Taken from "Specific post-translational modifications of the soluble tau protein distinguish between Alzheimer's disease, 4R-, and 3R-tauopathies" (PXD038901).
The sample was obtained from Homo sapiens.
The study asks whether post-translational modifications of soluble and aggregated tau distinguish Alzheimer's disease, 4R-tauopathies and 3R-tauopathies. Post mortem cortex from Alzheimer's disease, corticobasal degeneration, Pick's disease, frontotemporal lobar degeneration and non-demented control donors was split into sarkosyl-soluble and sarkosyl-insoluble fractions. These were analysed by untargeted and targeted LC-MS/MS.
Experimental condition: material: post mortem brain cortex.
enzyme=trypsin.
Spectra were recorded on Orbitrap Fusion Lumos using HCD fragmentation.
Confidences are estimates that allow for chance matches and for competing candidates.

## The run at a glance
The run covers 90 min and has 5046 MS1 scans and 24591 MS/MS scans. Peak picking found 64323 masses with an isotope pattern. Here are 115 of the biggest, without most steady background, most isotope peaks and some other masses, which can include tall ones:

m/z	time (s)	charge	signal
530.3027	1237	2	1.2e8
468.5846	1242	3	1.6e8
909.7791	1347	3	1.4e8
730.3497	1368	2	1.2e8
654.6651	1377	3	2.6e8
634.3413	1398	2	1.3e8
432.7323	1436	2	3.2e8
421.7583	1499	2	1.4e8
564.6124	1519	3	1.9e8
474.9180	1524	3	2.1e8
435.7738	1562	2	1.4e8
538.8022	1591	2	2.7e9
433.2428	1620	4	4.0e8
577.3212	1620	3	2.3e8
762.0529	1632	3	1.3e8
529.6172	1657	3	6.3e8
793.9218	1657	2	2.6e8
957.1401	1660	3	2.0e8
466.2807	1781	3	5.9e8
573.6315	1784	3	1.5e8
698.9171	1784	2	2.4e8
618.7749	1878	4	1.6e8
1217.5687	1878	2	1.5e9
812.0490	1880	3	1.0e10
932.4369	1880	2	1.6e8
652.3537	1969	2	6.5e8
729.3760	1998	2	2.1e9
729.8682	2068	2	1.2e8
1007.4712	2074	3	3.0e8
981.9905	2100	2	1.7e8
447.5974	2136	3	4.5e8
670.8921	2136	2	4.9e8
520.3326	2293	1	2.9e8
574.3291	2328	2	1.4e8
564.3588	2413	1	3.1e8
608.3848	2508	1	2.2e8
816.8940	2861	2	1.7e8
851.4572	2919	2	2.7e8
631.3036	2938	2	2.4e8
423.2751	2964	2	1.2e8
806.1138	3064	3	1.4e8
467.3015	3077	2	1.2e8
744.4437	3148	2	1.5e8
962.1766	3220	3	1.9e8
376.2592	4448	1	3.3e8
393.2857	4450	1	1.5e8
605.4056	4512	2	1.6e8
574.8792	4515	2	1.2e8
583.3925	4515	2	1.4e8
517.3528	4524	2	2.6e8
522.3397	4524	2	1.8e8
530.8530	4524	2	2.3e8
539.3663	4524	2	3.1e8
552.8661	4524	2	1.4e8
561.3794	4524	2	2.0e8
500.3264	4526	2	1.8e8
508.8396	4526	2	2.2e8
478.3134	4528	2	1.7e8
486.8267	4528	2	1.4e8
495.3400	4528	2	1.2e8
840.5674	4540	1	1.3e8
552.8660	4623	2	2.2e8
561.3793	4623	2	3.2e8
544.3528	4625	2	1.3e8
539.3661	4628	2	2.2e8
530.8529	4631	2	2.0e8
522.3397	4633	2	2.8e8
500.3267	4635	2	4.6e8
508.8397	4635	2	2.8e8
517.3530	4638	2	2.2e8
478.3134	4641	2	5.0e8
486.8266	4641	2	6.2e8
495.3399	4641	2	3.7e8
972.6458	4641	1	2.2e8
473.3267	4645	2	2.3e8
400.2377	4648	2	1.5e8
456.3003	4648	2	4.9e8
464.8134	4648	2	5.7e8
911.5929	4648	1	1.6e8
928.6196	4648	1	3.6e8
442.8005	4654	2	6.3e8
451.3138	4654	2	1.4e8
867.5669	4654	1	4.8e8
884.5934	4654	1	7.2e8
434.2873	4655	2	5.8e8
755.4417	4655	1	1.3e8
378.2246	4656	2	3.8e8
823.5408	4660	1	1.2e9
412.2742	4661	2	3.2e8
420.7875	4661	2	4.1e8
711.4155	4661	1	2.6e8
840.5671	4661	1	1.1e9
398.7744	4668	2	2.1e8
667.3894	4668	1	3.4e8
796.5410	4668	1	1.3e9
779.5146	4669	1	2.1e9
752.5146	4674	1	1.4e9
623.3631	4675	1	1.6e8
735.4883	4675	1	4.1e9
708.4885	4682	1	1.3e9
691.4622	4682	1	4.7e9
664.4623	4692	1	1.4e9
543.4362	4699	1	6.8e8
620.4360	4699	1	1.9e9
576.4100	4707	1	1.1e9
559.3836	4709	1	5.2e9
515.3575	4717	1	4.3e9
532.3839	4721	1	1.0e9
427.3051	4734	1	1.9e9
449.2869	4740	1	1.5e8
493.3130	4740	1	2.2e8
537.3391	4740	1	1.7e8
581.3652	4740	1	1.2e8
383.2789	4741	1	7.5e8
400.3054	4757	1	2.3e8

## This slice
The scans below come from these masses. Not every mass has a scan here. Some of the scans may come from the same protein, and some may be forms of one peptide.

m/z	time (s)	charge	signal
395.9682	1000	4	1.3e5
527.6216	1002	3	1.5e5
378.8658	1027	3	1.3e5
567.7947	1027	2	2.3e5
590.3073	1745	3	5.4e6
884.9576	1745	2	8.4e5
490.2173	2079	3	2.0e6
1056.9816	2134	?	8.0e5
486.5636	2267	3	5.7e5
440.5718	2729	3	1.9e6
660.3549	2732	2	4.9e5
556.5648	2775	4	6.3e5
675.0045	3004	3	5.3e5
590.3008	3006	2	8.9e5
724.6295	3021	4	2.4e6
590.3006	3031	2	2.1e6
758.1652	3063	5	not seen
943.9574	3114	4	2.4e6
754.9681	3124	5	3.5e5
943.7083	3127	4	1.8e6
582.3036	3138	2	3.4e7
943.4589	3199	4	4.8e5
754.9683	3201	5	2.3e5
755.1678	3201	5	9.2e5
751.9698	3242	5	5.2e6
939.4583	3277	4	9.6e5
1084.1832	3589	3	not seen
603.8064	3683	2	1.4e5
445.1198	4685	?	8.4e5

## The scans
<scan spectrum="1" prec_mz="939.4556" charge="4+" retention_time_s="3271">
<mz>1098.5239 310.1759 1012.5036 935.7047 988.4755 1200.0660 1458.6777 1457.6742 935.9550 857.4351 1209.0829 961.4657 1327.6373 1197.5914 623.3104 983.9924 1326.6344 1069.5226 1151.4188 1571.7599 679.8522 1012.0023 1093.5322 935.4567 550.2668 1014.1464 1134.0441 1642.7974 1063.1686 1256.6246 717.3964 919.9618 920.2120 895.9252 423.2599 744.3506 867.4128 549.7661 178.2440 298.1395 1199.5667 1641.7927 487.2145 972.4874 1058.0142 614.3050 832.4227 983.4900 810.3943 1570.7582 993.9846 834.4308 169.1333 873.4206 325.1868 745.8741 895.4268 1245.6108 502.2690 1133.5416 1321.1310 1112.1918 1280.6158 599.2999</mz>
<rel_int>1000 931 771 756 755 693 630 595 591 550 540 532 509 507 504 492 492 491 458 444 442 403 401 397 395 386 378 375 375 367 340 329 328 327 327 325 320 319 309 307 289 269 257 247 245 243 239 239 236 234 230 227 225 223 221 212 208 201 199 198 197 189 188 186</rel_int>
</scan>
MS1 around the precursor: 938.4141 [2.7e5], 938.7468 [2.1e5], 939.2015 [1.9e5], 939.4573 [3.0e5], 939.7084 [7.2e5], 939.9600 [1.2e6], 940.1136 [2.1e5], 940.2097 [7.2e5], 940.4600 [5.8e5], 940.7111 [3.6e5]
First choice: LGSNDKEIMKELMENGPVQALMEVHEDFFLYK, confident, 99%
Marked peaks: y8+ at 1098.5239, y2+ at 310.1759, y17++ 13C at 1012.5036, b9+ at 988.4755, y11+ 13C at 1458.6777, y11+ at 1457.6742, b8+ at 857.4351, y7+ at 961.4657, y10+ 13C at 1327.6373, y9+ at 1197.5914, b11++ at 623.3104, y16++ 13C at 983.9924, y10+ at 1326.6344, y12+ 13C at 1571.7599, b12++ at 679.8522, y17++ at 1012.0023, y8++ 13C at 550.2668, y19++ 13C at 1134.0441, y13+ 13C at 1642.7974, y5+ at 717.3964, b16++ 13C at 895.9252, y3+ at 423.2599, b7+ at 744.3506, y8++ at 549.7661, y13+ at 1641.7927, b5+ at 487.2145, b11-H2O++ at 614.3050, y6+ at 832.4227, y16++ at 983.4900, b22+++ at 810.3943, y12+ at 1570.7582, internal PVQ at 325.1868, b16++ at 895.4268, b11+ at 1245.6108, internal KEIM at 502.2690, y19++ at 1133.5416, y9++ at 599.2999

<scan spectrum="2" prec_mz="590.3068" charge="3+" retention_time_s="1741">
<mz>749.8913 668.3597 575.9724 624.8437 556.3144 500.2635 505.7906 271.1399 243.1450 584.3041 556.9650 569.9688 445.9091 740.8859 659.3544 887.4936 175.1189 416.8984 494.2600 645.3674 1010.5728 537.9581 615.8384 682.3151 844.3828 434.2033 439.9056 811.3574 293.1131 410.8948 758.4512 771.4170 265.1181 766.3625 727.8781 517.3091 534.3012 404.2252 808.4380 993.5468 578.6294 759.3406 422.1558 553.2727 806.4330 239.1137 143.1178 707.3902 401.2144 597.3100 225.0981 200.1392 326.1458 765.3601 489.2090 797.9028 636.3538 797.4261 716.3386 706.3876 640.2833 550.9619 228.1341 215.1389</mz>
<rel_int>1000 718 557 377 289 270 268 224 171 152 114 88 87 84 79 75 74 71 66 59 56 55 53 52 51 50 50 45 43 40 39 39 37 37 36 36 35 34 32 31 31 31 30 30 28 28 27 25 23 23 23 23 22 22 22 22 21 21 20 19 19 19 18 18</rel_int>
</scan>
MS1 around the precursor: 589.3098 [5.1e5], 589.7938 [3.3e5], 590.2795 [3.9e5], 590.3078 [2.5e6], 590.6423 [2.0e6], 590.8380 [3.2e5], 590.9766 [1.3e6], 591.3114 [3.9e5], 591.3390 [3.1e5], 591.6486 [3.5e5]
First choice: (+43.01)-GGIYSHTPVSLGRPER, fairly confident, 85%
Marked peaks: y13++ at 749.8913, y12++ at 668.3597, y11++ at 624.8437, y10++ at 556.3144, y13+++ at 500.2635, y9++ at 505.7906, b3+ at 271.1399, a3+ at 243.1450, prec-H2O+++ at 584.3041, y15+++ at 556.9650, y13-H2O++ at 740.8859, y12-H2O++ at 659.3544, y1+ at 175.1189, y9+ at 1010.5728, y14+++ at 537.9581, y11-H2O++ at 615.8384, b4+ at 434.2033, y9-NH3+ at 993.5468, b7+ at 759.3406, y14++ at 806.4330, internal HT at 239.1137, y3+ at 401.2144, y5-NH3+ at 597.3100, internal SH at 225.0981, internal SHT at 326.1458, internal YSHT at 489.2090, b15++ at 797.9028, y7-NH3+ at 797.4261, b6-H2O+ at 640.2833

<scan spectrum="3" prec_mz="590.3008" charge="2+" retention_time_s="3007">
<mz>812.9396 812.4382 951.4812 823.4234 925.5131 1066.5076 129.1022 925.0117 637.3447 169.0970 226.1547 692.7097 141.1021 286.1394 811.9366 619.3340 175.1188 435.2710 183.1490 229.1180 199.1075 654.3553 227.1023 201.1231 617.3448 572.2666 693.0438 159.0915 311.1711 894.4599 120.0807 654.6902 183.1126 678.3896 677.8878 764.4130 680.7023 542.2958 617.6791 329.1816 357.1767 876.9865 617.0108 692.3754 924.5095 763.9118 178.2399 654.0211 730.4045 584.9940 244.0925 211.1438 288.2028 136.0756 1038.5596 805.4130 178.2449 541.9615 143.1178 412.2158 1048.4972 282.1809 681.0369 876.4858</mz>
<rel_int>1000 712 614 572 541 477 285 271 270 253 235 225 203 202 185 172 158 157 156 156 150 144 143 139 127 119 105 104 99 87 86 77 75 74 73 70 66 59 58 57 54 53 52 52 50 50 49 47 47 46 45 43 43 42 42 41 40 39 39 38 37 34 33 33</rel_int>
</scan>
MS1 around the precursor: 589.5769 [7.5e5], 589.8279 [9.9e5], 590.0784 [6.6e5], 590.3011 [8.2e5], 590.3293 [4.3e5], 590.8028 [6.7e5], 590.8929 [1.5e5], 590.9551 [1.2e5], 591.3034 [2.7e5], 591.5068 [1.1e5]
First choice: LDGAWW(+15.99)FLR, leaning, 75%
Marked peaks: y7+ at 951.4812, y5+ at 823.4234, y8+ at 1066.5076, y4+ at 637.3447, b3+ at 286.1394, y4-H2O+ at 619.3340, y1+ at 175.1188, y3+ at 435.2710, b2+ at 229.1180, a2+ at 201.1231, immonium W at 159.0915, y6+ at 894.4599, immonium F at 120.0807, a4+ at 329.1816, b4+ at 357.1767, internal DGA at 244.0925, y2+ at 288.2028, y5++ at 412.2158, y8-H2O+ at 1048.4972

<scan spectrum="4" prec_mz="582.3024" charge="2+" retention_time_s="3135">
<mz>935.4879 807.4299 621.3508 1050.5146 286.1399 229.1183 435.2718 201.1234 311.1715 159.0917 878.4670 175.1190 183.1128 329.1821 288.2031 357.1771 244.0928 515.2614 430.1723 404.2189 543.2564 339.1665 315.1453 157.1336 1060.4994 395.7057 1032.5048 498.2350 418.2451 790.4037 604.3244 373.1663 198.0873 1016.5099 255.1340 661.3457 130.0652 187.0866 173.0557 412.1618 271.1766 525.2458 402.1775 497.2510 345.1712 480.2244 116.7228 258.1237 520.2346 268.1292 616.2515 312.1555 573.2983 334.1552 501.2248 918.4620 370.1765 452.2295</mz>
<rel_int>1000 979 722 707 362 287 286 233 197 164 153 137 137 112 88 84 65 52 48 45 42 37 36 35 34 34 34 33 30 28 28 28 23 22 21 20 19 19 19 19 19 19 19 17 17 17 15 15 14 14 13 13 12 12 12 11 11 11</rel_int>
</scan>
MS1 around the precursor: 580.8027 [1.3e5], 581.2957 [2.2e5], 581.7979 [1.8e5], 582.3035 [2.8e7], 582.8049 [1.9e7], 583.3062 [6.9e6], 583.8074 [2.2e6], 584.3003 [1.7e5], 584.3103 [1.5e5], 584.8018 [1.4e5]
First choice: LDGAWWFLR, confident, 99%
Marked peaks: y7+ at 935.4879, y5+ at 807.4299, y4+ at 621.3508, y8+ at 1050.5146, b3+ at 286.1399, b2+ at 229.1183, y3+ at 435.2718, a2+ at 201.1234, immonium W at 159.0917, y6+ at 878.4670, y1+ at 175.1190, a4+ at 329.1821, y2+ at 288.2031, b4+ at 357.1771, internal DGA at 244.0928, a5+ at 515.2614, internal DGAW at 430.1723, y5++ at 404.2189, b5+ at 543.2564, b4-H2O+ at 339.1665, internal GAW at 315.1453, y5-NH3++ at 395.7057, y8-H2O+ at 1032.5048, y3-NH3+ at 418.2451, y5-NH3+ at 790.4037, y4-NH3+ at 604.3244, internal WW at 373.1663, internal DG at 173.0557, y2-NH3+ at 271.1766, b5-H2O+ at 525.2458, internal WW-CO at 345.1712, internal AW at 258.1237, internal WWF at 520.2346, b3-H2O+ at 268.1292, prec-H2O++ at 573.2983, internal WF at 334.1552, internal GAWW at 501.2248, y7-NH3+ at 918.4620

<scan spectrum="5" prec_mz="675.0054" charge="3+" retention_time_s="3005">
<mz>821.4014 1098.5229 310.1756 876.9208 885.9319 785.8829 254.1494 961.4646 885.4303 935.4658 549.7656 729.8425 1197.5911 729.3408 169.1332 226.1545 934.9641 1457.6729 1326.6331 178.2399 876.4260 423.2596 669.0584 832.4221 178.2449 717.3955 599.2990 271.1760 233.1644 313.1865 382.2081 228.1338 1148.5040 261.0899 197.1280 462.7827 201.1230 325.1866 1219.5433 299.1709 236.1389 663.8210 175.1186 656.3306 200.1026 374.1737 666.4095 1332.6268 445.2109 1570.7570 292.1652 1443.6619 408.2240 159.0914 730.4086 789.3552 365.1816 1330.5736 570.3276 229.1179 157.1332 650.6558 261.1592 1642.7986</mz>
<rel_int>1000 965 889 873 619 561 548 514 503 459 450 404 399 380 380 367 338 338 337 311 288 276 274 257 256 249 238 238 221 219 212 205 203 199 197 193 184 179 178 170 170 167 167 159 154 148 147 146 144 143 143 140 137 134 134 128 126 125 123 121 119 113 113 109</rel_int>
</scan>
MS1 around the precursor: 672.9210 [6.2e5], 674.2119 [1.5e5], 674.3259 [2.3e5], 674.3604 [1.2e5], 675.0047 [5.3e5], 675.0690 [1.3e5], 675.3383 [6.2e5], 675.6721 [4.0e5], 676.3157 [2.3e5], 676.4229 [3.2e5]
Against scan 1, the neutral mass is about 1731.80 Da lighter. Shared peaks include scan 1's y7+, y8+, y8++, y9+, y9++, y10+, y11+ and y12+.
First choice: GPVQALMEVHEDFFLYK, confident, 99%
Marked peaks: y13++ at 821.4014, y8+ at 1098.5229, y2+ at 310.1756, y14-NH3++ at 876.9208, y14++ 13C at 885.9319, y12++ at 785.8829, b3+ at 254.1494, y7+ at 961.4646, y14++ at 885.4303, y15++ 13C at 935.4658, y8++ at 549.7656, y11++ 13C at 729.8425, y9+ at 1197.5911, y11++ at 729.3408, internal PV-CO at 169.1332, a3+ at 226.1545, y15++ at 934.9641, y11+ at 1457.6729, y10+ at 1326.6331, y14-H2O++ at 876.4260, y3+ at 423.2596, y6+ at 832.4221, y5+ at 717.3955, y9++ at 599.2990, internal FL-CO at 233.1644, internal QAL at 313.1865, b4+ at 382.2081, internal VQ at 228.1338, internal ME at 261.0899, internal PV at 197.1280, internal EV-CO at 201.1230, internal PVQ at 325.1866, internal VQA at 299.1709, b3-H2O+ at 236.1389, y10++ at 663.8210, internal QA at 200.1026, internal LME at 374.1737, internal ALME at 445.2109, y12+ at 1570.7570, y2-H2O+ at 292.1652, internal FFL at 408.2240, b4-NH3+ at 365.1816, y4+ at 570.3276, internal EV at 229.1179, internal FL at 261.1592

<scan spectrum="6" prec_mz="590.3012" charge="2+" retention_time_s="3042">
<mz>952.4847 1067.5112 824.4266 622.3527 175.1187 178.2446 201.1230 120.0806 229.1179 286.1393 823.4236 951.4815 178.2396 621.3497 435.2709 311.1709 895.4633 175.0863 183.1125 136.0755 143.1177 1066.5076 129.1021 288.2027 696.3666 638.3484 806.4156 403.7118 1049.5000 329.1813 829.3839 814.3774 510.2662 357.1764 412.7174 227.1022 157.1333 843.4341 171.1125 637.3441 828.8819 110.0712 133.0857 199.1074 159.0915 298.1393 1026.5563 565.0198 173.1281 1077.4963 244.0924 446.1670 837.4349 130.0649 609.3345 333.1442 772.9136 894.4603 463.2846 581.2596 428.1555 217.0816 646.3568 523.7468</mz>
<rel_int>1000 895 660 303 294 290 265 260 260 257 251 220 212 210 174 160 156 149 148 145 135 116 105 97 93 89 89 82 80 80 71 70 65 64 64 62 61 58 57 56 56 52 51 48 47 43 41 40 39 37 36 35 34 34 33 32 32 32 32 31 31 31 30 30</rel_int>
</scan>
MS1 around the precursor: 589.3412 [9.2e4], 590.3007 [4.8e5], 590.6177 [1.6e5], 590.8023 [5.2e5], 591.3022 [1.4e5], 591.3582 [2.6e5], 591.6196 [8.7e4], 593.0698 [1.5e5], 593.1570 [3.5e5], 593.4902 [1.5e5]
Compared with scan 4, the neutral mass is about 16.00 Da heavier. The peaks in common include scan 4's b2+, b3+, b4+, y1+, y2+, y3+ and y4+. Shifted by that mass: that scan's y5+ to 823.4236, y6+ to 894.4603, y7+ to 951.4815, y8+ to 1066.5076.
First choice: LDGAW(+15.99)WFLR, tentative, 55%; LDGAWW(+15.99)FLR, doubtful, 20%
Marked peaks, taking the likeliest candidate: y1+ at 175.1187, a2+ at 201.1230, immonium F at 120.0806, b2+ at 229.1179, b3+ at 286.1393, y5+ at 823.4236, y7+ at 951.4815, y4+ at 621.3497, y3+ at 435.2709, y8+ at 1066.5076, y2+ at 288.2027, a4+ at 329.1813, b4+ at 357.1764, immonium W at 159.0915, internal DGA at 244.0924, internal DGAW(+15.99) at 446.1670, y6+ at 894.4603

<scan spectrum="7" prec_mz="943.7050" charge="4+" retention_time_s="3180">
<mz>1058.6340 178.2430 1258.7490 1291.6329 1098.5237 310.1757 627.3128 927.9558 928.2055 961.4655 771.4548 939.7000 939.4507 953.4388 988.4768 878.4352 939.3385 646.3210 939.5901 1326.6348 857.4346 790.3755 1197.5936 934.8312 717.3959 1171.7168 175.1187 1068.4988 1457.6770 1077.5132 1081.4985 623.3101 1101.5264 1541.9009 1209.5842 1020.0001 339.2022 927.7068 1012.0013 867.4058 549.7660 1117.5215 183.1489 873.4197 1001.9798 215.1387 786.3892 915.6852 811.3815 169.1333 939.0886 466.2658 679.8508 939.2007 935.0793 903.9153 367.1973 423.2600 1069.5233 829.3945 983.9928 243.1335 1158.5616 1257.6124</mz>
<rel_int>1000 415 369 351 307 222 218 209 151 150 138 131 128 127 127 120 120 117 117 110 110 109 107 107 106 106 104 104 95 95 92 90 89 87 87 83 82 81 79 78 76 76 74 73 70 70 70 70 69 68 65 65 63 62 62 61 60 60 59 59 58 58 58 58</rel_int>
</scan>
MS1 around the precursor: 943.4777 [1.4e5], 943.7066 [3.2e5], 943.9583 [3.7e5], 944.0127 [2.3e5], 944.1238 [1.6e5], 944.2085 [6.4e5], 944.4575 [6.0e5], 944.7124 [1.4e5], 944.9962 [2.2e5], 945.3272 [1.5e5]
Against scan 1, the neutral mass is about 17.00 Da heavier. Recurring here: scan 1's y3+, y5+, y7+, y8+, y8++, y9+, y10+ and y11+.
First choice: LGSNDKEIMKELMEN(+0.98)GP(+15.99)VQALMEVHEDFFLYK, tentative, 55%; LGSNDKEIMKELM(+15.99)EN(+0.98)GPVQALMEVHEDFFLYK, tentative, 40%
Marked peaks, taking the likeliest candidate: y8+ at 1098.5237, y2+ at 310.1757, y7+ at 961.4655, prec-NH3++++ 13C at 939.7000, prec-NH3++++ at 939.4507, b9+ at 988.4768, y10+ at 1326.6348, b8+ at 857.4346, y9+ at 1197.5936, y5+ at 717.3959, y18-H2O++ at 1068.4988, y11+ at 1457.6770, y18++ at 1077.5132, y8-NH3+ at 1081.4985, b11++ at 623.3101, b20++ at 1101.5264, y17++ at 1020.0001, b15++ at 867.4058, y8++ at 549.7660, b18++ at 1001.9798, b12++ at 679.8508, prec-H2O++++ at 939.2007, y3+ at 423.2600

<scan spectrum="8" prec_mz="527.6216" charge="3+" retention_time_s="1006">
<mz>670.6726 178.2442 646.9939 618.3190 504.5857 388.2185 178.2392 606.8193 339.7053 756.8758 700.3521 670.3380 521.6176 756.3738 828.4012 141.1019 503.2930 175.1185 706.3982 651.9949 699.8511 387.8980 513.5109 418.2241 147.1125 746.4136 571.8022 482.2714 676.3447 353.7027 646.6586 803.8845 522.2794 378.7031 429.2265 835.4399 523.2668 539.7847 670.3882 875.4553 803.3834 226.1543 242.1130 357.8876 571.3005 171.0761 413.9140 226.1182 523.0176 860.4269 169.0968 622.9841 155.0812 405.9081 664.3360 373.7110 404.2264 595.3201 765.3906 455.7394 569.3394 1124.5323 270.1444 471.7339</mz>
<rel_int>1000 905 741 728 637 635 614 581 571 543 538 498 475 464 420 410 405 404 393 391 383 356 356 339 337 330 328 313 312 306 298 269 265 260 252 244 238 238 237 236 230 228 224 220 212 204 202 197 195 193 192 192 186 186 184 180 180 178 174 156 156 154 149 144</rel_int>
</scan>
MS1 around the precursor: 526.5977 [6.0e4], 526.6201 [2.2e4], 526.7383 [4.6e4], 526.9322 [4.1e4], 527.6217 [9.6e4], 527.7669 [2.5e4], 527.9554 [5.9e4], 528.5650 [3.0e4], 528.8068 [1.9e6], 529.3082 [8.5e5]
First choice: LRELGHEKDSLQR, confident, 99%
Marked peaks: y5+ at 618.3190, prec-H2O+++ at 521.6176, y4+ at 503.2930, y1+ at 175.1185, b6+ at 706.3982, b7++ at 418.2241, y6+ at 746.4136, b8++ at 482.2714, b6++ at 353.7027, y7-H2O++ at 429.2265, b7+ at 835.4399, b9++ at 539.7847, y7+ at 875.4553, y6++ at 373.7110, b5+ at 569.3394

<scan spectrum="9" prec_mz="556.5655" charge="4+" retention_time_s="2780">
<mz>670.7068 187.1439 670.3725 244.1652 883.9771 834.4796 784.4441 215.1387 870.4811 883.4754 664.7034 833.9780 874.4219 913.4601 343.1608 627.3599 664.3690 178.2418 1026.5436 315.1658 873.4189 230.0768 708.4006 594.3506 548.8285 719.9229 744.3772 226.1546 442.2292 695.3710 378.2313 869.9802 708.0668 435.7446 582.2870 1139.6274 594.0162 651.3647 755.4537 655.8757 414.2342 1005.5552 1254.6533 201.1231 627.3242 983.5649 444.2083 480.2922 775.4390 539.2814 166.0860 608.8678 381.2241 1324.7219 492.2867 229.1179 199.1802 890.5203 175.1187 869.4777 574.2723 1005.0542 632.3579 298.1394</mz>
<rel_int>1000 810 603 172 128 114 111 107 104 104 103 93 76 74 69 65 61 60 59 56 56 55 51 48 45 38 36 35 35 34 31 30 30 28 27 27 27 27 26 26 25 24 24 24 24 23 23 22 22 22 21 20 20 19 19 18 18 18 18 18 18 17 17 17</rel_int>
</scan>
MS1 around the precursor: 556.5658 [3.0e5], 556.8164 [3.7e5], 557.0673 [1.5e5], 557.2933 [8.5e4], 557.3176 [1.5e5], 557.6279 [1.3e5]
First choice: TIGGDLVEKVDLIDKFVHPK, confident, 99%
Marked peaks: y18+++ 13C at 670.7068, a2+ at 187.1439, y18+++ at 670.3725, y2+ at 244.1652, y14++ 13C at 834.4796, y13++ at 784.4441, b2+ at 215.1387, y7+ at 870.4811, y14++ at 833.9780, internal IGGD at 343.1608, y5+ at 627.3599, internal GGD at 230.0768, y19+++ 13C at 708.4006, y15+++ 13C at 594.3506, y9++ at 548.8285, y12++ at 719.9229, y2-H2O+ at 226.1546, y6++ at 378.2313, y19+++ at 708.0668, y7++ at 435.7446, y15+++ at 594.0162, y17+++ at 651.3647, y6+ at 755.4537, y11++ at 655.8757, y18++ 13C at 1005.5552, internal DL-CO at 201.1231, y8+ at 983.5649, b5+ at 444.2083, y4+ at 480.2922, y13-H2O++ at 775.4390, b6-H2O+ at 539.2814, y3+ at 381.2241, y8++ at 492.2867, internal DL at 229.1179, y15++ at 890.5203, y18++ at 1005.0542, y16+++ at 632.3579

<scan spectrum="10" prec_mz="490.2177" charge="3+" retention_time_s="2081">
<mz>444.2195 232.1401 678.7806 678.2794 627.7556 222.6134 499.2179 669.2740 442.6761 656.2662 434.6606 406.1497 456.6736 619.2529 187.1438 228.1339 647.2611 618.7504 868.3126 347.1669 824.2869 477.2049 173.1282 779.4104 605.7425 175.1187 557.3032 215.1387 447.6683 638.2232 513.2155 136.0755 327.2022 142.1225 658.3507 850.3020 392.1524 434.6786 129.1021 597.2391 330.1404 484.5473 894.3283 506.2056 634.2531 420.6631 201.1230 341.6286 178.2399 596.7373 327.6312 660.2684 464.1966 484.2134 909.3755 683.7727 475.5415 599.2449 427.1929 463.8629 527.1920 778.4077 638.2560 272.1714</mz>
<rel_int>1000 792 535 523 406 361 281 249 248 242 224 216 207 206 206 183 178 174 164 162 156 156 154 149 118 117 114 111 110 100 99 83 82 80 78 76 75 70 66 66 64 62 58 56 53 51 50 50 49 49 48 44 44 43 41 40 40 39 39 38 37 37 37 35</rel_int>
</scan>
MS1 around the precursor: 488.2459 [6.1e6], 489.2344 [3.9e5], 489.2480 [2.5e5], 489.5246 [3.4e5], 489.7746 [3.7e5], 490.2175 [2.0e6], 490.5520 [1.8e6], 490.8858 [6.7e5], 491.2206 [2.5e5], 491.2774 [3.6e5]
First choice: ITGWGEETLPDGR and a calcium ion in place of two protons (+37.947 Da), position not fixed by the fragments, fairly confident, 90%
Marked peaks: y4+ at 444.2195, y2+ at 232.1401, y12++ 13C at 678.7806, y12++ at 678.2794, y11++ at 627.7556, y4++ at 222.6134, y12-H2O++ at 669.2740, y11-H2O++ 13C at 619.2529, a2+ at 187.1438, y11-H2O++ at 618.7504, y3+ at 347.1669, y1+ at 175.1187, y5+ at 557.3032, b2+ at 215.1387, y6+ at 658.3507, y3-NH3+ at 330.1404, prec-H2O+++ 13C at 484.5473, b8-H2O+ at 894.3283, y9++ at 506.2056, prec-H2O+++ at 484.2134, y10++ at 599.2449, y4-NH3+ at 427.1929

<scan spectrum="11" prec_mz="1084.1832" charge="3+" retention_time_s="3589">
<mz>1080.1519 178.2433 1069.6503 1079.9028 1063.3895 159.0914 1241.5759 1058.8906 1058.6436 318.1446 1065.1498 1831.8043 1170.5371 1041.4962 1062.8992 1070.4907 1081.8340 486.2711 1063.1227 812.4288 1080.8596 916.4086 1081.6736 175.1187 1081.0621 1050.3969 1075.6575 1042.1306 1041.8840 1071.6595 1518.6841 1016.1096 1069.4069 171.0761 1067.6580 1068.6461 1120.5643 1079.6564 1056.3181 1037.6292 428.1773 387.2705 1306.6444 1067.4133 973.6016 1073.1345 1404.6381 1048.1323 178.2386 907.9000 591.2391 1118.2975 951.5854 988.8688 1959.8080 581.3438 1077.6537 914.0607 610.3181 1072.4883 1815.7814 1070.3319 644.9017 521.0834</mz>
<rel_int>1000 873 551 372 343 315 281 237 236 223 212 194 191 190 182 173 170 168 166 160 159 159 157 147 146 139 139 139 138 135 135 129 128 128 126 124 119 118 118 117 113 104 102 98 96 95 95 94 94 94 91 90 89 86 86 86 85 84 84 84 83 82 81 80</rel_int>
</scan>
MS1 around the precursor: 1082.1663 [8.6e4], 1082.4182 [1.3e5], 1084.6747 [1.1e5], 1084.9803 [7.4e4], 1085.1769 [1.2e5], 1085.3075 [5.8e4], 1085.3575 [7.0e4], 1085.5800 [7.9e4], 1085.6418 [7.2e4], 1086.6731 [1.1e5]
First choice: YPAVINDISFWLPSENYAENDFYDLVR, fairly confident, 90%
Marked peaks: immonium W at 159.0914, y10+ at 1241.5759, y15+ at 1831.8043, y9+ at 1170.5371, y8+ at 1041.4962, y6+ at 812.4288, y15++ at 916.4086, y1+ at 175.1187, y12+ at 1518.6841, b10+ at 1120.5643, internal PSEN at 428.1773, y3+ at 387.2705, b11+ at 1306.6444, y11+ at 1404.6381, y15-NH3++ at 907.9000, internal PSENY at 591.2391, internal PAVIND at 610.3181

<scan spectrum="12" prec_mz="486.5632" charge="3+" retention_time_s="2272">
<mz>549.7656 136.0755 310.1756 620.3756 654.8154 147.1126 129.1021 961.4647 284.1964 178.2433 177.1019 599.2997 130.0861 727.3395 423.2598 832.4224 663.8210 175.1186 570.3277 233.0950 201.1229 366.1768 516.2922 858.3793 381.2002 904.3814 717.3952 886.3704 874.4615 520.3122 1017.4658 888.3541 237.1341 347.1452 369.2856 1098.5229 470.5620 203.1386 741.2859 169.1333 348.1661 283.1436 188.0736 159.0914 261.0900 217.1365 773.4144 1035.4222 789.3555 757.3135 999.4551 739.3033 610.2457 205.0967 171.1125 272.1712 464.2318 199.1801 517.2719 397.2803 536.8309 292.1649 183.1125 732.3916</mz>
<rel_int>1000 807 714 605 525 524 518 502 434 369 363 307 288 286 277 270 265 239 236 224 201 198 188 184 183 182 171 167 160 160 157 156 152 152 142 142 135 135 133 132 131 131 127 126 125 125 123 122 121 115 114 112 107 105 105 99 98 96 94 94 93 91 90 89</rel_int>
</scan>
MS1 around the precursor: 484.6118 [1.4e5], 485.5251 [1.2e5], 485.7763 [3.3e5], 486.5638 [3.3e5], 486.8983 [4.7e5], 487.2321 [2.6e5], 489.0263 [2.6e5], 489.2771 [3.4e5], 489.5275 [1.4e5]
Compared with scan 5, this peptide measures about 565.33 Da lighter. Recurring here: that scan's y4+, y5+, y6+, y7+, y8+, y8++, y9++ and y10++.
First choice: MEVHEDFFLYK, confident, 99%
Marked peaks: y8++ at 549.7656, immonium Y at 136.0755, y2+ at 310.1756, y10-H2O++ at 654.8154, y1+ at 147.1126, y1-H2O+ at 129.1021, y7+ at 961.4647, y9++ at 599.2997, y1-NH3+ at 130.0861, y3+ at 423.2598, y6+ at 832.4224, y10++ at 663.8210, y4+ at 570.3277, a2+ at 233.0950, internal EVH at 366.1768, y5+ at 717.3952, b7+ at 888.3541, internal VH at 237.1341, y8+ at 1098.5229, b6+ at 741.2859, internal EVH-H2O at 348.1661, b2+ at 261.0900, b8+ at 1035.4222, y2-H2O+ at 292.1649

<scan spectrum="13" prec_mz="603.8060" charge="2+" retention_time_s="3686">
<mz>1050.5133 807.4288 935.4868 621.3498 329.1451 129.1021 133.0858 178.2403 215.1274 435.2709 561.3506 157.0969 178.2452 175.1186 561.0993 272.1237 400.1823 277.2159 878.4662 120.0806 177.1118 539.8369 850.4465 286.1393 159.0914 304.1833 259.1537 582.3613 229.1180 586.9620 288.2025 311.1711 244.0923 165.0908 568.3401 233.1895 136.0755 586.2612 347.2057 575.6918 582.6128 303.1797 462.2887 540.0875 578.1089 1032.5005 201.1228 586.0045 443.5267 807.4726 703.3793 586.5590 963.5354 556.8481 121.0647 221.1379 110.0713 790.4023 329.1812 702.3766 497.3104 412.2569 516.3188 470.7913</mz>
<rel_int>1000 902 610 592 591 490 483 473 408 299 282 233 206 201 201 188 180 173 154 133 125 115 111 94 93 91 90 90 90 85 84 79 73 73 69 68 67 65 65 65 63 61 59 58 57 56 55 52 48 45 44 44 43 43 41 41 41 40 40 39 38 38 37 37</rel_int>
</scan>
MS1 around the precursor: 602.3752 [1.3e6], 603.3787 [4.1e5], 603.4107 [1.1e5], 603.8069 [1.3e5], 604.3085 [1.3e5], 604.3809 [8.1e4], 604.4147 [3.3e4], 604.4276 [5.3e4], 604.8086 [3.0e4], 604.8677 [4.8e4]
Against scan 4, the neutral mass is about 43.01 Da heavier. Recurring here: scan 4's y1+, y2+, y3+, y4+, y5+, y6+, y7+ and y8+. Moved by the same mass: scan 4's b2+ to 272.1237, b3+ to 329.1451, b4+ to 400.1823, b5+ to 586.2612.
First choice: (+43.01)-LDGAWWFLR, fairly confident, 90%
Marked peaks: y8+ at 1050.5133, y5+ at 807.4288, y7+ at 935.4868, y4+ at 621.3498, b3+ at 329.1451, a1+ at 129.1021, y3+ at 435.2709, b1+ at 157.0969, y1+ at 175.1186, b2+ at 272.1237, b4+ at 400.1823, y6+ at 878.4662, immonium F at 120.0806, immonium W at 159.0914, y2+ at 288.2025, internal DGA at 244.0923, b5+ at 586.2612, b8+ at 1032.5005, y5-NH3+ at 790.4023

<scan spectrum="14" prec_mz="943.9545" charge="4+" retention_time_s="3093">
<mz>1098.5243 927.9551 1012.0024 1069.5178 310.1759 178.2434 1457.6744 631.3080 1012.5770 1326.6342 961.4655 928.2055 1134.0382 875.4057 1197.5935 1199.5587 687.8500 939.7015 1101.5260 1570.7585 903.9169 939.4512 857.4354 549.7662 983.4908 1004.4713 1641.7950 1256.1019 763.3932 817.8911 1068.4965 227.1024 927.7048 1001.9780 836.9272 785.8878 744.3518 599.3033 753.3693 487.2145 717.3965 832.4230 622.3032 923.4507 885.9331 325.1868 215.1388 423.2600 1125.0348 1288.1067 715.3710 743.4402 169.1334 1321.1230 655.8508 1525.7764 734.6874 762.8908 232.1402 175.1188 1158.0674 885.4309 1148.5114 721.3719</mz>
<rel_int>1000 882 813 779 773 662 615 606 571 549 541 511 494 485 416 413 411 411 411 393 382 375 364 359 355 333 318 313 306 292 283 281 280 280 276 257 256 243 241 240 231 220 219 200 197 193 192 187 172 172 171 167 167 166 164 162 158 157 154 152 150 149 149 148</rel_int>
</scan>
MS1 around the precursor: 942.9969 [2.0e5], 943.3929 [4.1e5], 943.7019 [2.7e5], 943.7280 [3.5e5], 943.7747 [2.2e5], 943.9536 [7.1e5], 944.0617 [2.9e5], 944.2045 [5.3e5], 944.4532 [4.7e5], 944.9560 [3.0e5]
First choice: LGSNDKEIM(+15.99)KELMEN(+0.98)GPVQALMEVHEDFFLYK with an M+1 precursor, fairly confident, 90%
Marked peaks: y8+ at 1098.5243, prec-CH4SO++++ 13C at 927.9551, y17++ at 1012.0024, y18++ at 1069.5178, y2+ at 310.1759, y11+ at 1457.6744, b11++ at 631.3080, y10+ at 1326.6342, y7+ at 961.4655, prec-CH4SO++++ 13C2 at 928.2055, y19++ at 1134.0382, b15++ at 875.4057, y9+ at 1197.5935, y20++ at 1199.5587, b12++ at 687.8500, prec-NH3++++ 13C at 939.7015, b20++ at 1101.5260, y12+ at 1570.7585, b16++ at 903.9169, prec-NH3++++ at 939.4512, b8+ at 857.4354, y8++ at 549.7662, y16++ at 983.4908, b9+ at 1004.4713, y13+ at 1641.7950, y21++ at 1256.1019, b14++ at 817.8911, prec-CH4SO++++ at 927.7048, b18++ at 1001.9780, y12++ at 785.8878, b7+ at 744.3518, y9++ at 599.3033, b13++ at 753.3693, b5+ at 487.2145, y5+ at 717.3965, y6+ at 832.4230, b11-H2O++ at 622.3032, y23+++ at 923.4507, y14++ 13C at 885.9331, internal PVQ at 325.1868, y3+ at 423.2600, y19-H2O++ at 1125.0348, b23++ at 1288.1067, b20+++ at 734.6874, b21++ at 1158.0674, y14++ at 885.4309

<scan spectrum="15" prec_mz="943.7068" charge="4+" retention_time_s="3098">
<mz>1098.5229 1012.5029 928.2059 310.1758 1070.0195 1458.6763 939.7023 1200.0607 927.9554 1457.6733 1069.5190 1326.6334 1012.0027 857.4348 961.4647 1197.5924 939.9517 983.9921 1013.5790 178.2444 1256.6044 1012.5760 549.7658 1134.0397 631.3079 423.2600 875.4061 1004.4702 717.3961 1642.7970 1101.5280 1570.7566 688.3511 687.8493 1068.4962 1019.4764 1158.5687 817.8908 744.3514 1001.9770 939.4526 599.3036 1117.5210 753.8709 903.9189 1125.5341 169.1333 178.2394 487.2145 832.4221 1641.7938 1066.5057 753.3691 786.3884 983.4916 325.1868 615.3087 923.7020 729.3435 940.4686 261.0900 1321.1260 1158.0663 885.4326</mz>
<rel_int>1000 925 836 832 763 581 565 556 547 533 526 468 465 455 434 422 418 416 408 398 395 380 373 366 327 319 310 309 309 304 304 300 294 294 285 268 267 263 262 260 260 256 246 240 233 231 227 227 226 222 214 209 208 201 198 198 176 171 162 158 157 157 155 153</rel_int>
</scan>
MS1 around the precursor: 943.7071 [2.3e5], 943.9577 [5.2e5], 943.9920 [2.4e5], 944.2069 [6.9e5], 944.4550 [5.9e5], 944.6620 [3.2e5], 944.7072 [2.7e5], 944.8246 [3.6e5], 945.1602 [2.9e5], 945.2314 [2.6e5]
Compared with scan 1, the neutral mass is about 17.00 Da heavier. Shared peaks include that scan's y9+, y9++, y10+, y11+, y12+, y13+, y16++ and y17++. Moved by the same mass, divided by the ion's charge: that scan's b16++ to 903.9189.
First choice: LGSNDKEIM(+15.99)KELMEN(+0.98)GPVQALMEVHEDFFLYK, confident, 99%
Marked peaks: y8+ at 1098.5229, y17++ 13C at 1012.5029, y2+ at 310.1758, y18++ 13C at 1070.0195, y11+ 13C at 1458.6763, prec-NH3++++ 13C at 939.7023, y11+ at 1457.6733, y18++ at 1069.5190, y10+ at 1326.6334, y17++ at 1012.0027, b8+ at 857.4348, y7+ at 961.4647, y9+ at 1197.5924, prec-NH3++++ 13C2 at 939.9517, y16++ 13C at 983.9921, y8++ at 549.7658, y19++ at 1134.0397, b11++ at 631.3079, y3+ at 423.2600, b15++ at 875.4061, b9+ at 1004.4702, y5+ at 717.3961, y13+ 13C at 1642.7970, b20++ at 1101.5280, y12+ at 1570.7566, b12++ 13C at 688.3511, b12++ at 687.8493, b21++ 13C at 1158.5687, b14++ at 817.8908, b7+ at 744.3514, b18++ at 1001.9770, prec-NH3++++ at 939.4526, y9++ at 599.3036, b13++ 13C at 753.8709, b16++ at 903.9189, y19-NH3++ at 1125.5341, b5+ at 487.2145, y6+ at 832.4221, y13+ at 1641.7938, b13++ at 753.3691, y16++ at 983.4916, internal PVQ at 325.1868, b6+ at 615.3087, y11++ at 729.3435, b9-CH4SO+ at 940.4686, internal ME at 261.0900, b21++ at 1158.0663, y14++ at 885.4326

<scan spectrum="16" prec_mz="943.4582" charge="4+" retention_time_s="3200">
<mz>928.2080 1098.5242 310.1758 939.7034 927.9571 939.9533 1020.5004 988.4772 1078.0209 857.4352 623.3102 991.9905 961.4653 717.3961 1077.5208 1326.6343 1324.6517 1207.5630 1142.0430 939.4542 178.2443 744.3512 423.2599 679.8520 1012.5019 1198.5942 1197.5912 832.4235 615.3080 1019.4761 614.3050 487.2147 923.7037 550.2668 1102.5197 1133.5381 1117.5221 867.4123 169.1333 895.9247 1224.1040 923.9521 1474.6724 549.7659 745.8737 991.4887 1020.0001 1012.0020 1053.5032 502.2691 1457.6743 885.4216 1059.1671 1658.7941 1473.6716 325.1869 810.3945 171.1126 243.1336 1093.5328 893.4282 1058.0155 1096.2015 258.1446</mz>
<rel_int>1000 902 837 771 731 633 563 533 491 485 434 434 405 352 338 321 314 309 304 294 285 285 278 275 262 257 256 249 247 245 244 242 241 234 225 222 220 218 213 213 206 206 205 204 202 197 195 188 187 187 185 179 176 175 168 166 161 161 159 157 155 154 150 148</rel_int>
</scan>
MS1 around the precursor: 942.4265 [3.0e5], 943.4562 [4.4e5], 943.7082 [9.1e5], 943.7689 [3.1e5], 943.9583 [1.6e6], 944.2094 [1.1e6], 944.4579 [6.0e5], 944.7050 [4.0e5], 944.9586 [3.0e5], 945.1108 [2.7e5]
Relative to scan 15, this peptide measures about 0.99 Da lighter. The peaks in common include that scan's y3+, y5+, y6+, y7+, y8+, y8++, y9+ and y10+.
First choice: LGSNDKEIMKELMENGPVQALM(+15.99)EVHEDFFLYK, fairly confident, 85%; LGSNDKEIMKELM(+15.99)ENGPVQALMEVHEDFFLYK, doubtful, 15%
Marked peaks, taking the likeliest candidate: y8+ at 1098.5242, y2+ at 310.1758, b9+ at 988.4772, b8+ at 857.4352, b11++ at 623.3102, y16++ 13C at 991.9905, y7+ at 961.4653, y5+ at 717.3961, y10+ at 1326.6343, b7+ at 744.3512, y3+ at 423.2599, b12++ at 679.8520, y9+ 13C at 1198.5942, y9+ at 1197.5912, y6+ at 832.4235, b6+ at 615.3080, b11-H2O++ at 614.3050, b5+ at 487.2147, y8++ 13C at 550.2668, y11+ 13C at 1474.6724, y8++ at 549.7659, y16++ at 991.4887, y17++ at 1020.0001, internal KEIM at 502.2691, y11+ at 1473.6716, internal PVQ at 325.1869, b2+ at 171.1126, internal EI at 243.1336, y14++ at 893.4282, b3+ at 258.1446

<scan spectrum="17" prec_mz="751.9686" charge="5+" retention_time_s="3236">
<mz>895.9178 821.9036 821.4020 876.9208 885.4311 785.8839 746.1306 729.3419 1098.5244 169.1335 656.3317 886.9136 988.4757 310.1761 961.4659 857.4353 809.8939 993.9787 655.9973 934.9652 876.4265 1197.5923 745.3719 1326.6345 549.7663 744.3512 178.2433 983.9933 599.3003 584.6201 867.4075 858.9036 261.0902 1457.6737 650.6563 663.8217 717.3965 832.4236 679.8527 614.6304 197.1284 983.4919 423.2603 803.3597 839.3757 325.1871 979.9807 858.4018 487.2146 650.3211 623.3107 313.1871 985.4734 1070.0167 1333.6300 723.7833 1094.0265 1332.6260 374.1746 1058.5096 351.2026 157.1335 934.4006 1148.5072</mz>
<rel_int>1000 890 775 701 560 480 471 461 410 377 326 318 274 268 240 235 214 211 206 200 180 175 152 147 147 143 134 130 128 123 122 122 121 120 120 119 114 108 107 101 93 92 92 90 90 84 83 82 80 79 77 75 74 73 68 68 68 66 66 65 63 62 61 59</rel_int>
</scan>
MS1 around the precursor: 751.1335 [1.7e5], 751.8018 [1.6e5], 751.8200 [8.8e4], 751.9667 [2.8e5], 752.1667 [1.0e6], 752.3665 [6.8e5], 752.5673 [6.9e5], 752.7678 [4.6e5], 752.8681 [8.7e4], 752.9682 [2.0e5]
Compared with scan 1, the neutral mass is about 1.01 Da heavier. The peaks in common include that scan's y7+, y8+, y8++, y9+, y9++, y10+, y11+ and y16++. Shifted by that mass, divided by the ion's charge: scan 1's b16++ to 895.9178.
First choice: LGSNDKEIMKELMEN(+0.98)GPVQALMEVHEDFFLYK, confident, 98%
Marked peaks: b16++ at 895.9178, y13++ 13C at 821.9036, y13++ at 821.4020, y14-NH3++ at 876.9208, y14++ at 885.4311, y12++ at 785.8839, y11++ at 729.3419, y8+ at 1098.5244, internal PV-CO at 169.1335, y16+++ 13C at 656.3317, b16-H2O++ at 886.9136, b9+ at 988.4757, y2+ at 310.1761, y7+ at 961.4659, b8+ at 857.4353, b14++ at 809.8939, b18++ at 993.9787, y16+++ at 655.9973, y15++ at 934.9652, y14-H2O++ at 876.4265, y9+ at 1197.5923, b13++ at 745.3719, y10+ at 1326.6345, y8++ at 549.7663, b7+ at 744.3512, y16++ 13C at 983.9933, y9++ at 599.3003, b15++ at 867.4075, b15-H2O++ 13C at 858.9036, internal ME at 261.0902, y11+ at 1457.6737, y10++ at 663.8217, y5+ at 717.3965, y6+ at 832.4236, b12++ at 679.8527, internal PV at 197.1284, y16++ at 983.4919, y3+ at 423.2603, internal PVQ at 325.1871, b15-H2O++ at 858.4018, b5+ at 487.2146, b11++ at 623.3107, internal QAL at 313.1871, b18-NH3++ at 985.4734, internal EIM at 374.1746

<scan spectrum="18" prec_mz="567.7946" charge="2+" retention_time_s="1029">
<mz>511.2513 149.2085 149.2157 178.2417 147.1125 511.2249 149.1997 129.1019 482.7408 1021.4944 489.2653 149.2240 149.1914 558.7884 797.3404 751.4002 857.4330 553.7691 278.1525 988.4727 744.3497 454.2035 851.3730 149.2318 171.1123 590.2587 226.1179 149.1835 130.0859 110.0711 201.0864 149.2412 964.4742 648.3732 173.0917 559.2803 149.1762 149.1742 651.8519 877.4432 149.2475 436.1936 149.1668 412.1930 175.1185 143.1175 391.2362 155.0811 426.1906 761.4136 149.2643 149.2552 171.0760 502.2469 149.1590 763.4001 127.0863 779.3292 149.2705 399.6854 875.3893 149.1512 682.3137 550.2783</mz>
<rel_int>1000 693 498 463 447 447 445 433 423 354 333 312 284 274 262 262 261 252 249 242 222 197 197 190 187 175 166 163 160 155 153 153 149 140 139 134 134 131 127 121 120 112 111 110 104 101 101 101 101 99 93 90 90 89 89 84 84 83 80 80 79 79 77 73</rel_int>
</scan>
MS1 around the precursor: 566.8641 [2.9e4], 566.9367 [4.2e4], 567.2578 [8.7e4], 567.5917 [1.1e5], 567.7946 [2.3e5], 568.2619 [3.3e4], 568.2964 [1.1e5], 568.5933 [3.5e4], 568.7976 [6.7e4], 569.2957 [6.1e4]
Against scan 1, this peptide measures about 2620.22 Da lighter. Recurring here: that scan's b7+, b8+ and b9+.
First choice: LGSNDKEIMK, confident, 99%
Marked peaks: y9++ at 511.2513, y1+ at 147.1125, y1-H2O+ at 129.1019, y8++ at 482.7408, y9+ at 1021.4944, prec-H2O++ at 558.7884, b8+ at 857.4330, y2+ at 278.1525, b9+ at 988.4727, b7+ at 744.3497, b2+ at 171.1123, y1-NH3+ at 130.0859, y8+ at 964.4742, y5+ at 648.3732, prec-NH3++ at 559.2803, y7+ at 877.4432, a2+ at 143.1175, y3+ at 391.2362, y9-H2O++ at 502.2469, y6+ at 763.4001

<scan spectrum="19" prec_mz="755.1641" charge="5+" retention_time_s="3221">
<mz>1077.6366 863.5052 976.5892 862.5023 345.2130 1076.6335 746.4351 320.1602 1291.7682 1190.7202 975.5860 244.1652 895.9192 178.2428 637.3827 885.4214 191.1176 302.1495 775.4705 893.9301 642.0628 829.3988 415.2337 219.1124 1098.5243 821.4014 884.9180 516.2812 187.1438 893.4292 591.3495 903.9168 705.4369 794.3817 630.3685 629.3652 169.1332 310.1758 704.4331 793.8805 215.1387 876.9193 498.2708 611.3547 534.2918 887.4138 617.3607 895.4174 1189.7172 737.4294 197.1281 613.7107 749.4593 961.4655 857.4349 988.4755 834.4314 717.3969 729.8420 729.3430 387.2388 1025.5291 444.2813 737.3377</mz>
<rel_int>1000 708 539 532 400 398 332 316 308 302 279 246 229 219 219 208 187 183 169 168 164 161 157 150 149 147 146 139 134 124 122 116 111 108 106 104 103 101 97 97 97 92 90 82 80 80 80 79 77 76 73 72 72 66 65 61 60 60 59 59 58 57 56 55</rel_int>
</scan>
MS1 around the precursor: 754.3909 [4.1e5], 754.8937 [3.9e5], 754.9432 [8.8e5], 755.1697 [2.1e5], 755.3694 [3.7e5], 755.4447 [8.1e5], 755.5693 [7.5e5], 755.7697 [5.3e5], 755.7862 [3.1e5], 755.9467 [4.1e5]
The same neutral mass as scan 15, at another charge, but 2 min later. A modification may sit on another residue here, which would move the fragments between the two sites. Recurring here: that scan's b8+, y2+, y5+, y7+ and y8+.
First choice: LGSNDKEIMKELMEN(+0.98)GPVQALM(+15.99)EVHEDFFLYK, fairly confident, 90%
Marked peaks: b16++ at 895.9192, y14-NH3++ 13C at 885.4214, y14++ 13C at 893.9301, y13++ at 829.3988, y8+ at 1098.5243, y14-NH3++ at 884.9180, y14++ at 893.4292, y12++ 13C at 794.3817, y2+ at 310.1758, y12++ at 793.8805, y7+ at 961.4655, b8+ at 857.4349, b9+ at 988.4755, y5+ at 717.3969, y11++ at 737.3377

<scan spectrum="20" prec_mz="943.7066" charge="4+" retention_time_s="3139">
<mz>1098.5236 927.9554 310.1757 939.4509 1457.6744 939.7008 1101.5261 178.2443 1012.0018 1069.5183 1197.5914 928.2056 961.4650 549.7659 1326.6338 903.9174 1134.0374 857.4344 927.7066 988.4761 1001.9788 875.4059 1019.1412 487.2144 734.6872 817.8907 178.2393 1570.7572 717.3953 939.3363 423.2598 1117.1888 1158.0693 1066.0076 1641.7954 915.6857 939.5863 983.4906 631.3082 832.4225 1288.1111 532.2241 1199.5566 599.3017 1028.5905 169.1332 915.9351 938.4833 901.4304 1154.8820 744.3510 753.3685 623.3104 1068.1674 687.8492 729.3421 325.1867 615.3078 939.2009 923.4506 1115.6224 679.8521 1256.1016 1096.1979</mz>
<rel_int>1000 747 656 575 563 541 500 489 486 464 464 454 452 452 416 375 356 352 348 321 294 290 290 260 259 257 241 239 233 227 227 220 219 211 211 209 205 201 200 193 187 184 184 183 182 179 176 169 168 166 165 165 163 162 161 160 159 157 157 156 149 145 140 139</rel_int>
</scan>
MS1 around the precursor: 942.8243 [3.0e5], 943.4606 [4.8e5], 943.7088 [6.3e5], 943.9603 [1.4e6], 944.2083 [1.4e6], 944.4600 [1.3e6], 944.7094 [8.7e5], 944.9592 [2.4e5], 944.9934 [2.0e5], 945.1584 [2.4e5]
The same precursor as scan 15. The peaks in common include scan 15's y11+, y11++, y12+, y13+, y16++, y17++, y18++ and y19++.
First choice: LGSNDKEIM(+15.99)KELMEN(+0.98)GPVQALMEVHEDFFLYK, leaning, 80%; LGSNDKEIMKELM(+15.99)EN(+0.98)GPVQALMEVHEDFFLYK, doubtful, 15%
Marked peaks, taking the likeliest candidate: y8+ at 1098.5236, prec-CH4SO++++ 13C at 927.9554, y2+ at 310.1757, prec-NH3++++ at 939.4509, y11+ at 1457.6744, prec-NH3++++ 13C at 939.7008, b20++ at 1101.5261, y17++ at 1012.0018, y18++ at 1069.5183, y9+ at 1197.5914, prec-CH4SO++++ 13C2 at 928.2056, y7+ at 961.4650, y8++ at 549.7659, y10+ at 1326.6338, b16++ at 903.9174, y19++ at 1134.0374, b8+ at 857.4344, prec-CH4SO++++ at 927.7066, b18++ at 1001.9788, b15++ at 875.4059, b27+++ at 1019.1412, b5+ at 487.2144, b20+++ at 734.6872, b14++ at 817.8907, y12+ at 1570.7572, y5+ at 717.3953, y3+ at 423.2598, b29+++ at 1117.1888, b21++ at 1158.0693, b19++ at 1066.0076, y13+ at 1641.7954, y16++ at 983.4906, b11++ at 631.3082, y6+ at 832.4225, b23++ at 1288.1111, y20++ at 1199.5566, y9++ at 599.3017, b30+++ at 1154.8820, b7+ at 744.3510, b13++ at 753.3685, b28+++ at 1068.1674, b12++ at 687.8492, y11++ at 729.3421, internal PVQ at 325.1867, b6+ at 615.3078, prec-H2O++++ at 939.2009, y23+++ at 923.4506, y21++ at 1256.1016

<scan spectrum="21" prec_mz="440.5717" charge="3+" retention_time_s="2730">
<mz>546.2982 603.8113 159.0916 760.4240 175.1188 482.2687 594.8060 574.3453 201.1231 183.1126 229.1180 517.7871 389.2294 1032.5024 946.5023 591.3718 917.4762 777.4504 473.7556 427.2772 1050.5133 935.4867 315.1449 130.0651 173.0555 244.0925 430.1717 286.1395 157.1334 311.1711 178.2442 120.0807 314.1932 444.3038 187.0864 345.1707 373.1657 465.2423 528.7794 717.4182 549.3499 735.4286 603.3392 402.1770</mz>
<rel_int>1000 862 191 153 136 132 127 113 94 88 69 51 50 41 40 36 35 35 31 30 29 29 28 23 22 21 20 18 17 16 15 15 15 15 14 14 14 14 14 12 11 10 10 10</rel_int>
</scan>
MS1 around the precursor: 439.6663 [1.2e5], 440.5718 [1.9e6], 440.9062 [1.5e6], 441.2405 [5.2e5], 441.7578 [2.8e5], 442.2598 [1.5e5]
Relative to scan 4, this peptide measures about 156.10 Da heavier. Shared peaks include scan 4's b2+, b3+ and y1+. Moved by the same mass, divided by the ion's charge: scan 4's y2+ to 444.3038 (y3+ here), y3+ to 591.3718 (y4+ here), y4+ to 777.4504 (y5+ here), y5++ to 482.2687 (y6++ here).
First choice: LDGAWWFLRR, confident, 99%
Marked peaks: y8++ at 546.2982, y9++ at 603.8113, immonium W at 159.0916, y5-NH3+ at 760.4240, y1+ at 175.1188, y6++ at 482.2687, y9-H2O++ at 594.8060, y4-NH3+ at 574.3453, a2+ at 201.1231, b2+ at 229.1180, y7++ at 517.7871, y5++ at 389.2294, y6-NH3+ at 946.5023, y4+ at 591.3718, y5+ at 777.4504, y6-NH3++ at 473.7556, y3-NH3+ at 427.2772, internal GAW at 315.1449, internal DG at 173.0555, internal DGA at 244.0925, internal DGAW at 430.1717, b3+ at 286.1395, immonium F at 120.0807, y2-NH3+ at 314.1932, y3+ at 444.3038, internal WW-CO at 345.1707, internal WW at 373.1657, internal WFLR at 603.3392

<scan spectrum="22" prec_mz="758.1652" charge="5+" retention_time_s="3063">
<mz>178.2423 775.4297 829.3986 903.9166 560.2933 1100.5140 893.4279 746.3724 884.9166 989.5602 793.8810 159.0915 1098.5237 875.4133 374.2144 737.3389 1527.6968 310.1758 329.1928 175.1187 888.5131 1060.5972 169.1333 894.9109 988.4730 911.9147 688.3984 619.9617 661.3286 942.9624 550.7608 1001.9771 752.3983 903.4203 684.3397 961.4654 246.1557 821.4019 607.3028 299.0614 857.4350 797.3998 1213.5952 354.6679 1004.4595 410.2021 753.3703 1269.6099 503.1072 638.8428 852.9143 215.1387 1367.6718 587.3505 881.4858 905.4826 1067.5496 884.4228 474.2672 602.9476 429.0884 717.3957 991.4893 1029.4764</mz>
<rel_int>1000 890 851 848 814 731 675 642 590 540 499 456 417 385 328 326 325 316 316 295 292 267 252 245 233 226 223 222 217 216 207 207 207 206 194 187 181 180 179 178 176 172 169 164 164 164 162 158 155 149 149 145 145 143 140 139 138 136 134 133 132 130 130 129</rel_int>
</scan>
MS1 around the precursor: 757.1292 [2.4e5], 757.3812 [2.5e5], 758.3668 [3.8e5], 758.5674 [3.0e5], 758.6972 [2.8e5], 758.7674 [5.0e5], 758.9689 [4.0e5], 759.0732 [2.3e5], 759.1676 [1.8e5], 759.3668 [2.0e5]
Relative to scan 16, the neutral mass is about 15.99 Da heavier. Recurring here: scan 16's b8+, b9+, y2+, y5+, y7+, y8+, y14++ and y16++.
First choice: LGSNDKEIMKELM(+15.99)ENGPVQALM(+15.99)EVHEDFFLYK, leaning, 75%; LGSNDKEIM(+15.99)KELMENGPVQALM(+15.99)EVHEDFFLYK, doubtful, 15%
Marked peaks, taking the likeliest candidate: y13++ at 829.3986, y14++ at 893.4279, y14-NH3++ at 884.9166, y12++ at 793.8810, y8+ at 1098.5237, y11++ at 737.3389, y2+ at 310.1758, b16-NH3++ at 894.9109, b9+ at 988.4730, y16+++ at 661.3286, y15++ at 942.9624, b16++ at 903.4203, y7+ at 961.4654, b8+ at 857.4350, y13-CH4SO++ at 797.3998, b13++ at 753.3703, y14-H2O++ at 884.4228, y5+ at 717.3957, y16++ at 991.4893
Likely also present: FGDVLHVIDASDEEWWQAR (3+, m/z 758.36): y1+ at 175.1187, y2+ at 246.1557, y3+ at 374.2144, y4+ at 560.2933, y5+ at 746.3724, y6+ at 875.4133, b8+ at 881.4858, y7+ at 1004.4595, b10+ at 1067.5496, b12+ at 1269.6099, b14+ at 1527.6968

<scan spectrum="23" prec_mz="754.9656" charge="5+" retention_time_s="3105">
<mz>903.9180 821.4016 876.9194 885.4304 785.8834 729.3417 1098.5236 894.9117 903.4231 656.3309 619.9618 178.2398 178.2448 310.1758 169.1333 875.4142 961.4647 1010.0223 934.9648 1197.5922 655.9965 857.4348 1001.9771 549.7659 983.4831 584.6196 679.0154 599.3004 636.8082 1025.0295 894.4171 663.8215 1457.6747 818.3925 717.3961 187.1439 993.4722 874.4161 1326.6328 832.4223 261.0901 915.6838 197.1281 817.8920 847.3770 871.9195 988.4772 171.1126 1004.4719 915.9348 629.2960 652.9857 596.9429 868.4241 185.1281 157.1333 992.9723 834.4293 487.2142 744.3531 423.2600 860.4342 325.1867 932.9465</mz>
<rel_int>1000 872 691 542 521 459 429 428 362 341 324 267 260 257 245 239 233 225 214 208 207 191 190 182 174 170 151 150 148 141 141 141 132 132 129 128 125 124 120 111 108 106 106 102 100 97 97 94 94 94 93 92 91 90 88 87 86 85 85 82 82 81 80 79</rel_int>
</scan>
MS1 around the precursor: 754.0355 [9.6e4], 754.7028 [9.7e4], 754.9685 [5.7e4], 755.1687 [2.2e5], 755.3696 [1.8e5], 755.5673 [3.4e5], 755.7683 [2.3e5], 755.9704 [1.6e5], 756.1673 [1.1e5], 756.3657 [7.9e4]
Same neutral mass as scan 16, in a different charge state, but 2 min earlier. A modification may sit on another residue here, which would move the fragments between the two sites. Recurring here: scan 16's y3+, y5+, y6+, y7+, y8+, y8++, y9+ and y10+.
First choice: LGSNDKEIMKELM(+15.99)ENGPVQALMEVHEDFFLYK, leaning, 65%; LGSNDKEIM(+15.99)KELMENGPVQALMEVHEDFFLYK, doubtful, 35%
Marked peaks, taking the likeliest candidate: y13++ at 821.4016, y14-NH3++ at 876.9194, y14++ at 885.4304, y12++ at 785.8834, y11++ at 729.3417, y8+ at 1098.5236, b16-NH3++ at 894.9117, b16++ at 903.4231, y16+++ 13C at 656.3309, y2+ at 310.1758, internal PV-CO at 169.1333, y7+ at 961.4647, y15++ at 934.9648, y9+ at 1197.5922, y16+++ at 655.9965, b8+ at 857.4348, y8++ at 549.7659, y16++ at 983.4831, y9++ at 599.3004, b16-H2O++ at 894.4171, y10++ at 663.8215, y11+ at 1457.6747, b14++ 13C at 818.3925, y5+ at 717.3961, b18-NH3++ 13C at 993.4722, y10+ at 1326.6328, y6+ at 832.4223, internal ME at 261.0901, internal PV at 197.1281, b14++ at 817.8920, b9+ at 988.4772, b2+ at 171.1126, internal AL at 185.1281, internal AL-CO at 157.1333, b18-NH3++ at 992.9723, b5+ at 487.2142, b7+ at 744.3531, y3+ at 423.2600, internal PVQ at 325.1867

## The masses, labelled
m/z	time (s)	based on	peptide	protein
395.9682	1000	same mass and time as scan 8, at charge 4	LRELGHEKDSLQR	PPFIA3
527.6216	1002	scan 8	LRELGHEKDSLQR	PPFIA3
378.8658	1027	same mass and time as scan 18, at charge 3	LGSNDKEIMK	TINAGL1
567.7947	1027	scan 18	LGSNDKEIMK	TINAGL1
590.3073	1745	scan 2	(+43.01)-GGIYSHTPVSLGRPER	TINAGL1
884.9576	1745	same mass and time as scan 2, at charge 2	(+43.01)-GGIYSHTPVSLGRPER	TINAGL1
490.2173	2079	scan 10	ITGWGEETLPDGR with a calcium ion in place of two protons (+37.947 Da); the site is not settled	TINAGL1
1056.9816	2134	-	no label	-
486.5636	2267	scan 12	MEVHEDFFLYK	TINAGL1
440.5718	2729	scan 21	LDGAWWFLRR	TINAGL1
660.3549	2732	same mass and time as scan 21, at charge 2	LDGAWWFLRR	TINAGL1
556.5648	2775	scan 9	TIGGDLVEKVDLIDKFVHPK	FARS2
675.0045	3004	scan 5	GPVQALMEVHEDFFLYK	TINAGL1
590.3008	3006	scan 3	LDGAWW(+15.99)FLR (uncertain)	TINAGL1, if the peptide is right
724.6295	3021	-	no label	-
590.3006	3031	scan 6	LDGAW(+15.99)WFLR (uncertain)	TINAGL1, if the peptide is right
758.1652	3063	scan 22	LGSNDKEIMKELM(+15.99)ENGPVQALM(+15.99)EVHEDFFLYK (site uncertain)	TINAGL1
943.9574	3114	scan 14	LGSNDKEIM(+15.99)KELMEN(+0.98)GPVQALMEVHEDFFLYK with an M+1 precursor	TINAGL1
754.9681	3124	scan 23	LGSNDKEIMKELM(+15.99)ENGPVQALMEVHEDFFLYK (site uncertain)	TINAGL1
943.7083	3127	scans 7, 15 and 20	LGSNDKEIM(+15.99)KELMEN(+0.98)GPVQALMEVHEDFFLYK	TINAGL1
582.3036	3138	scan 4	LDGAWWFLR	TINAGL1
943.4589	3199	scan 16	LGSNDKEIMKELMENGPVQALM(+15.99)EVHEDFFLYK (site uncertain)	TINAGL1
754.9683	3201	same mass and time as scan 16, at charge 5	LGSNDKEIMKELMENGPVQALM(+15.99)EVHEDFFLYK (site uncertain)	TINAGL1
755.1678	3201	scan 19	LGSNDKEIMKELMEN(+0.98)GPVQALM(+15.99)EVHEDFFLYK	TINAGL1
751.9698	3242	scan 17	LGSNDKEIMKELMEN(+0.98)GPVQALMEVHEDFFLYK	TINAGL1
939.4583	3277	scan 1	LGSNDKEIMKELMENGPVQALMEVHEDFFLYK	TINAGL1
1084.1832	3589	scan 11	YPAVINDISFWLPSENYAENDFYDLVR	FARS2
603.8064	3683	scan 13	(+43.01)-LDGAWWFLR	TINAGL1
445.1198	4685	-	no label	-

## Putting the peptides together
- Scans 1, 2, 4, 5, 7, 10, 12, 13, 14, 15, 16, 17, 18, 19, 20, 21, 22 and 23: 8 peptides of Tubulointerstitial nephritis antigen-like (TINAGL1, Q9GZM7). These scans cover residues 275-284, 346-393 and 404-416 of its 467 residues. Scans 3 and 6 may belong here too.
- Scans 9 and 11: 2 peptides of Phenylalanine--tRNA ligase, mitochondrial (FARS2, O95363). These scans cover residues 360-406 of its 451 residues.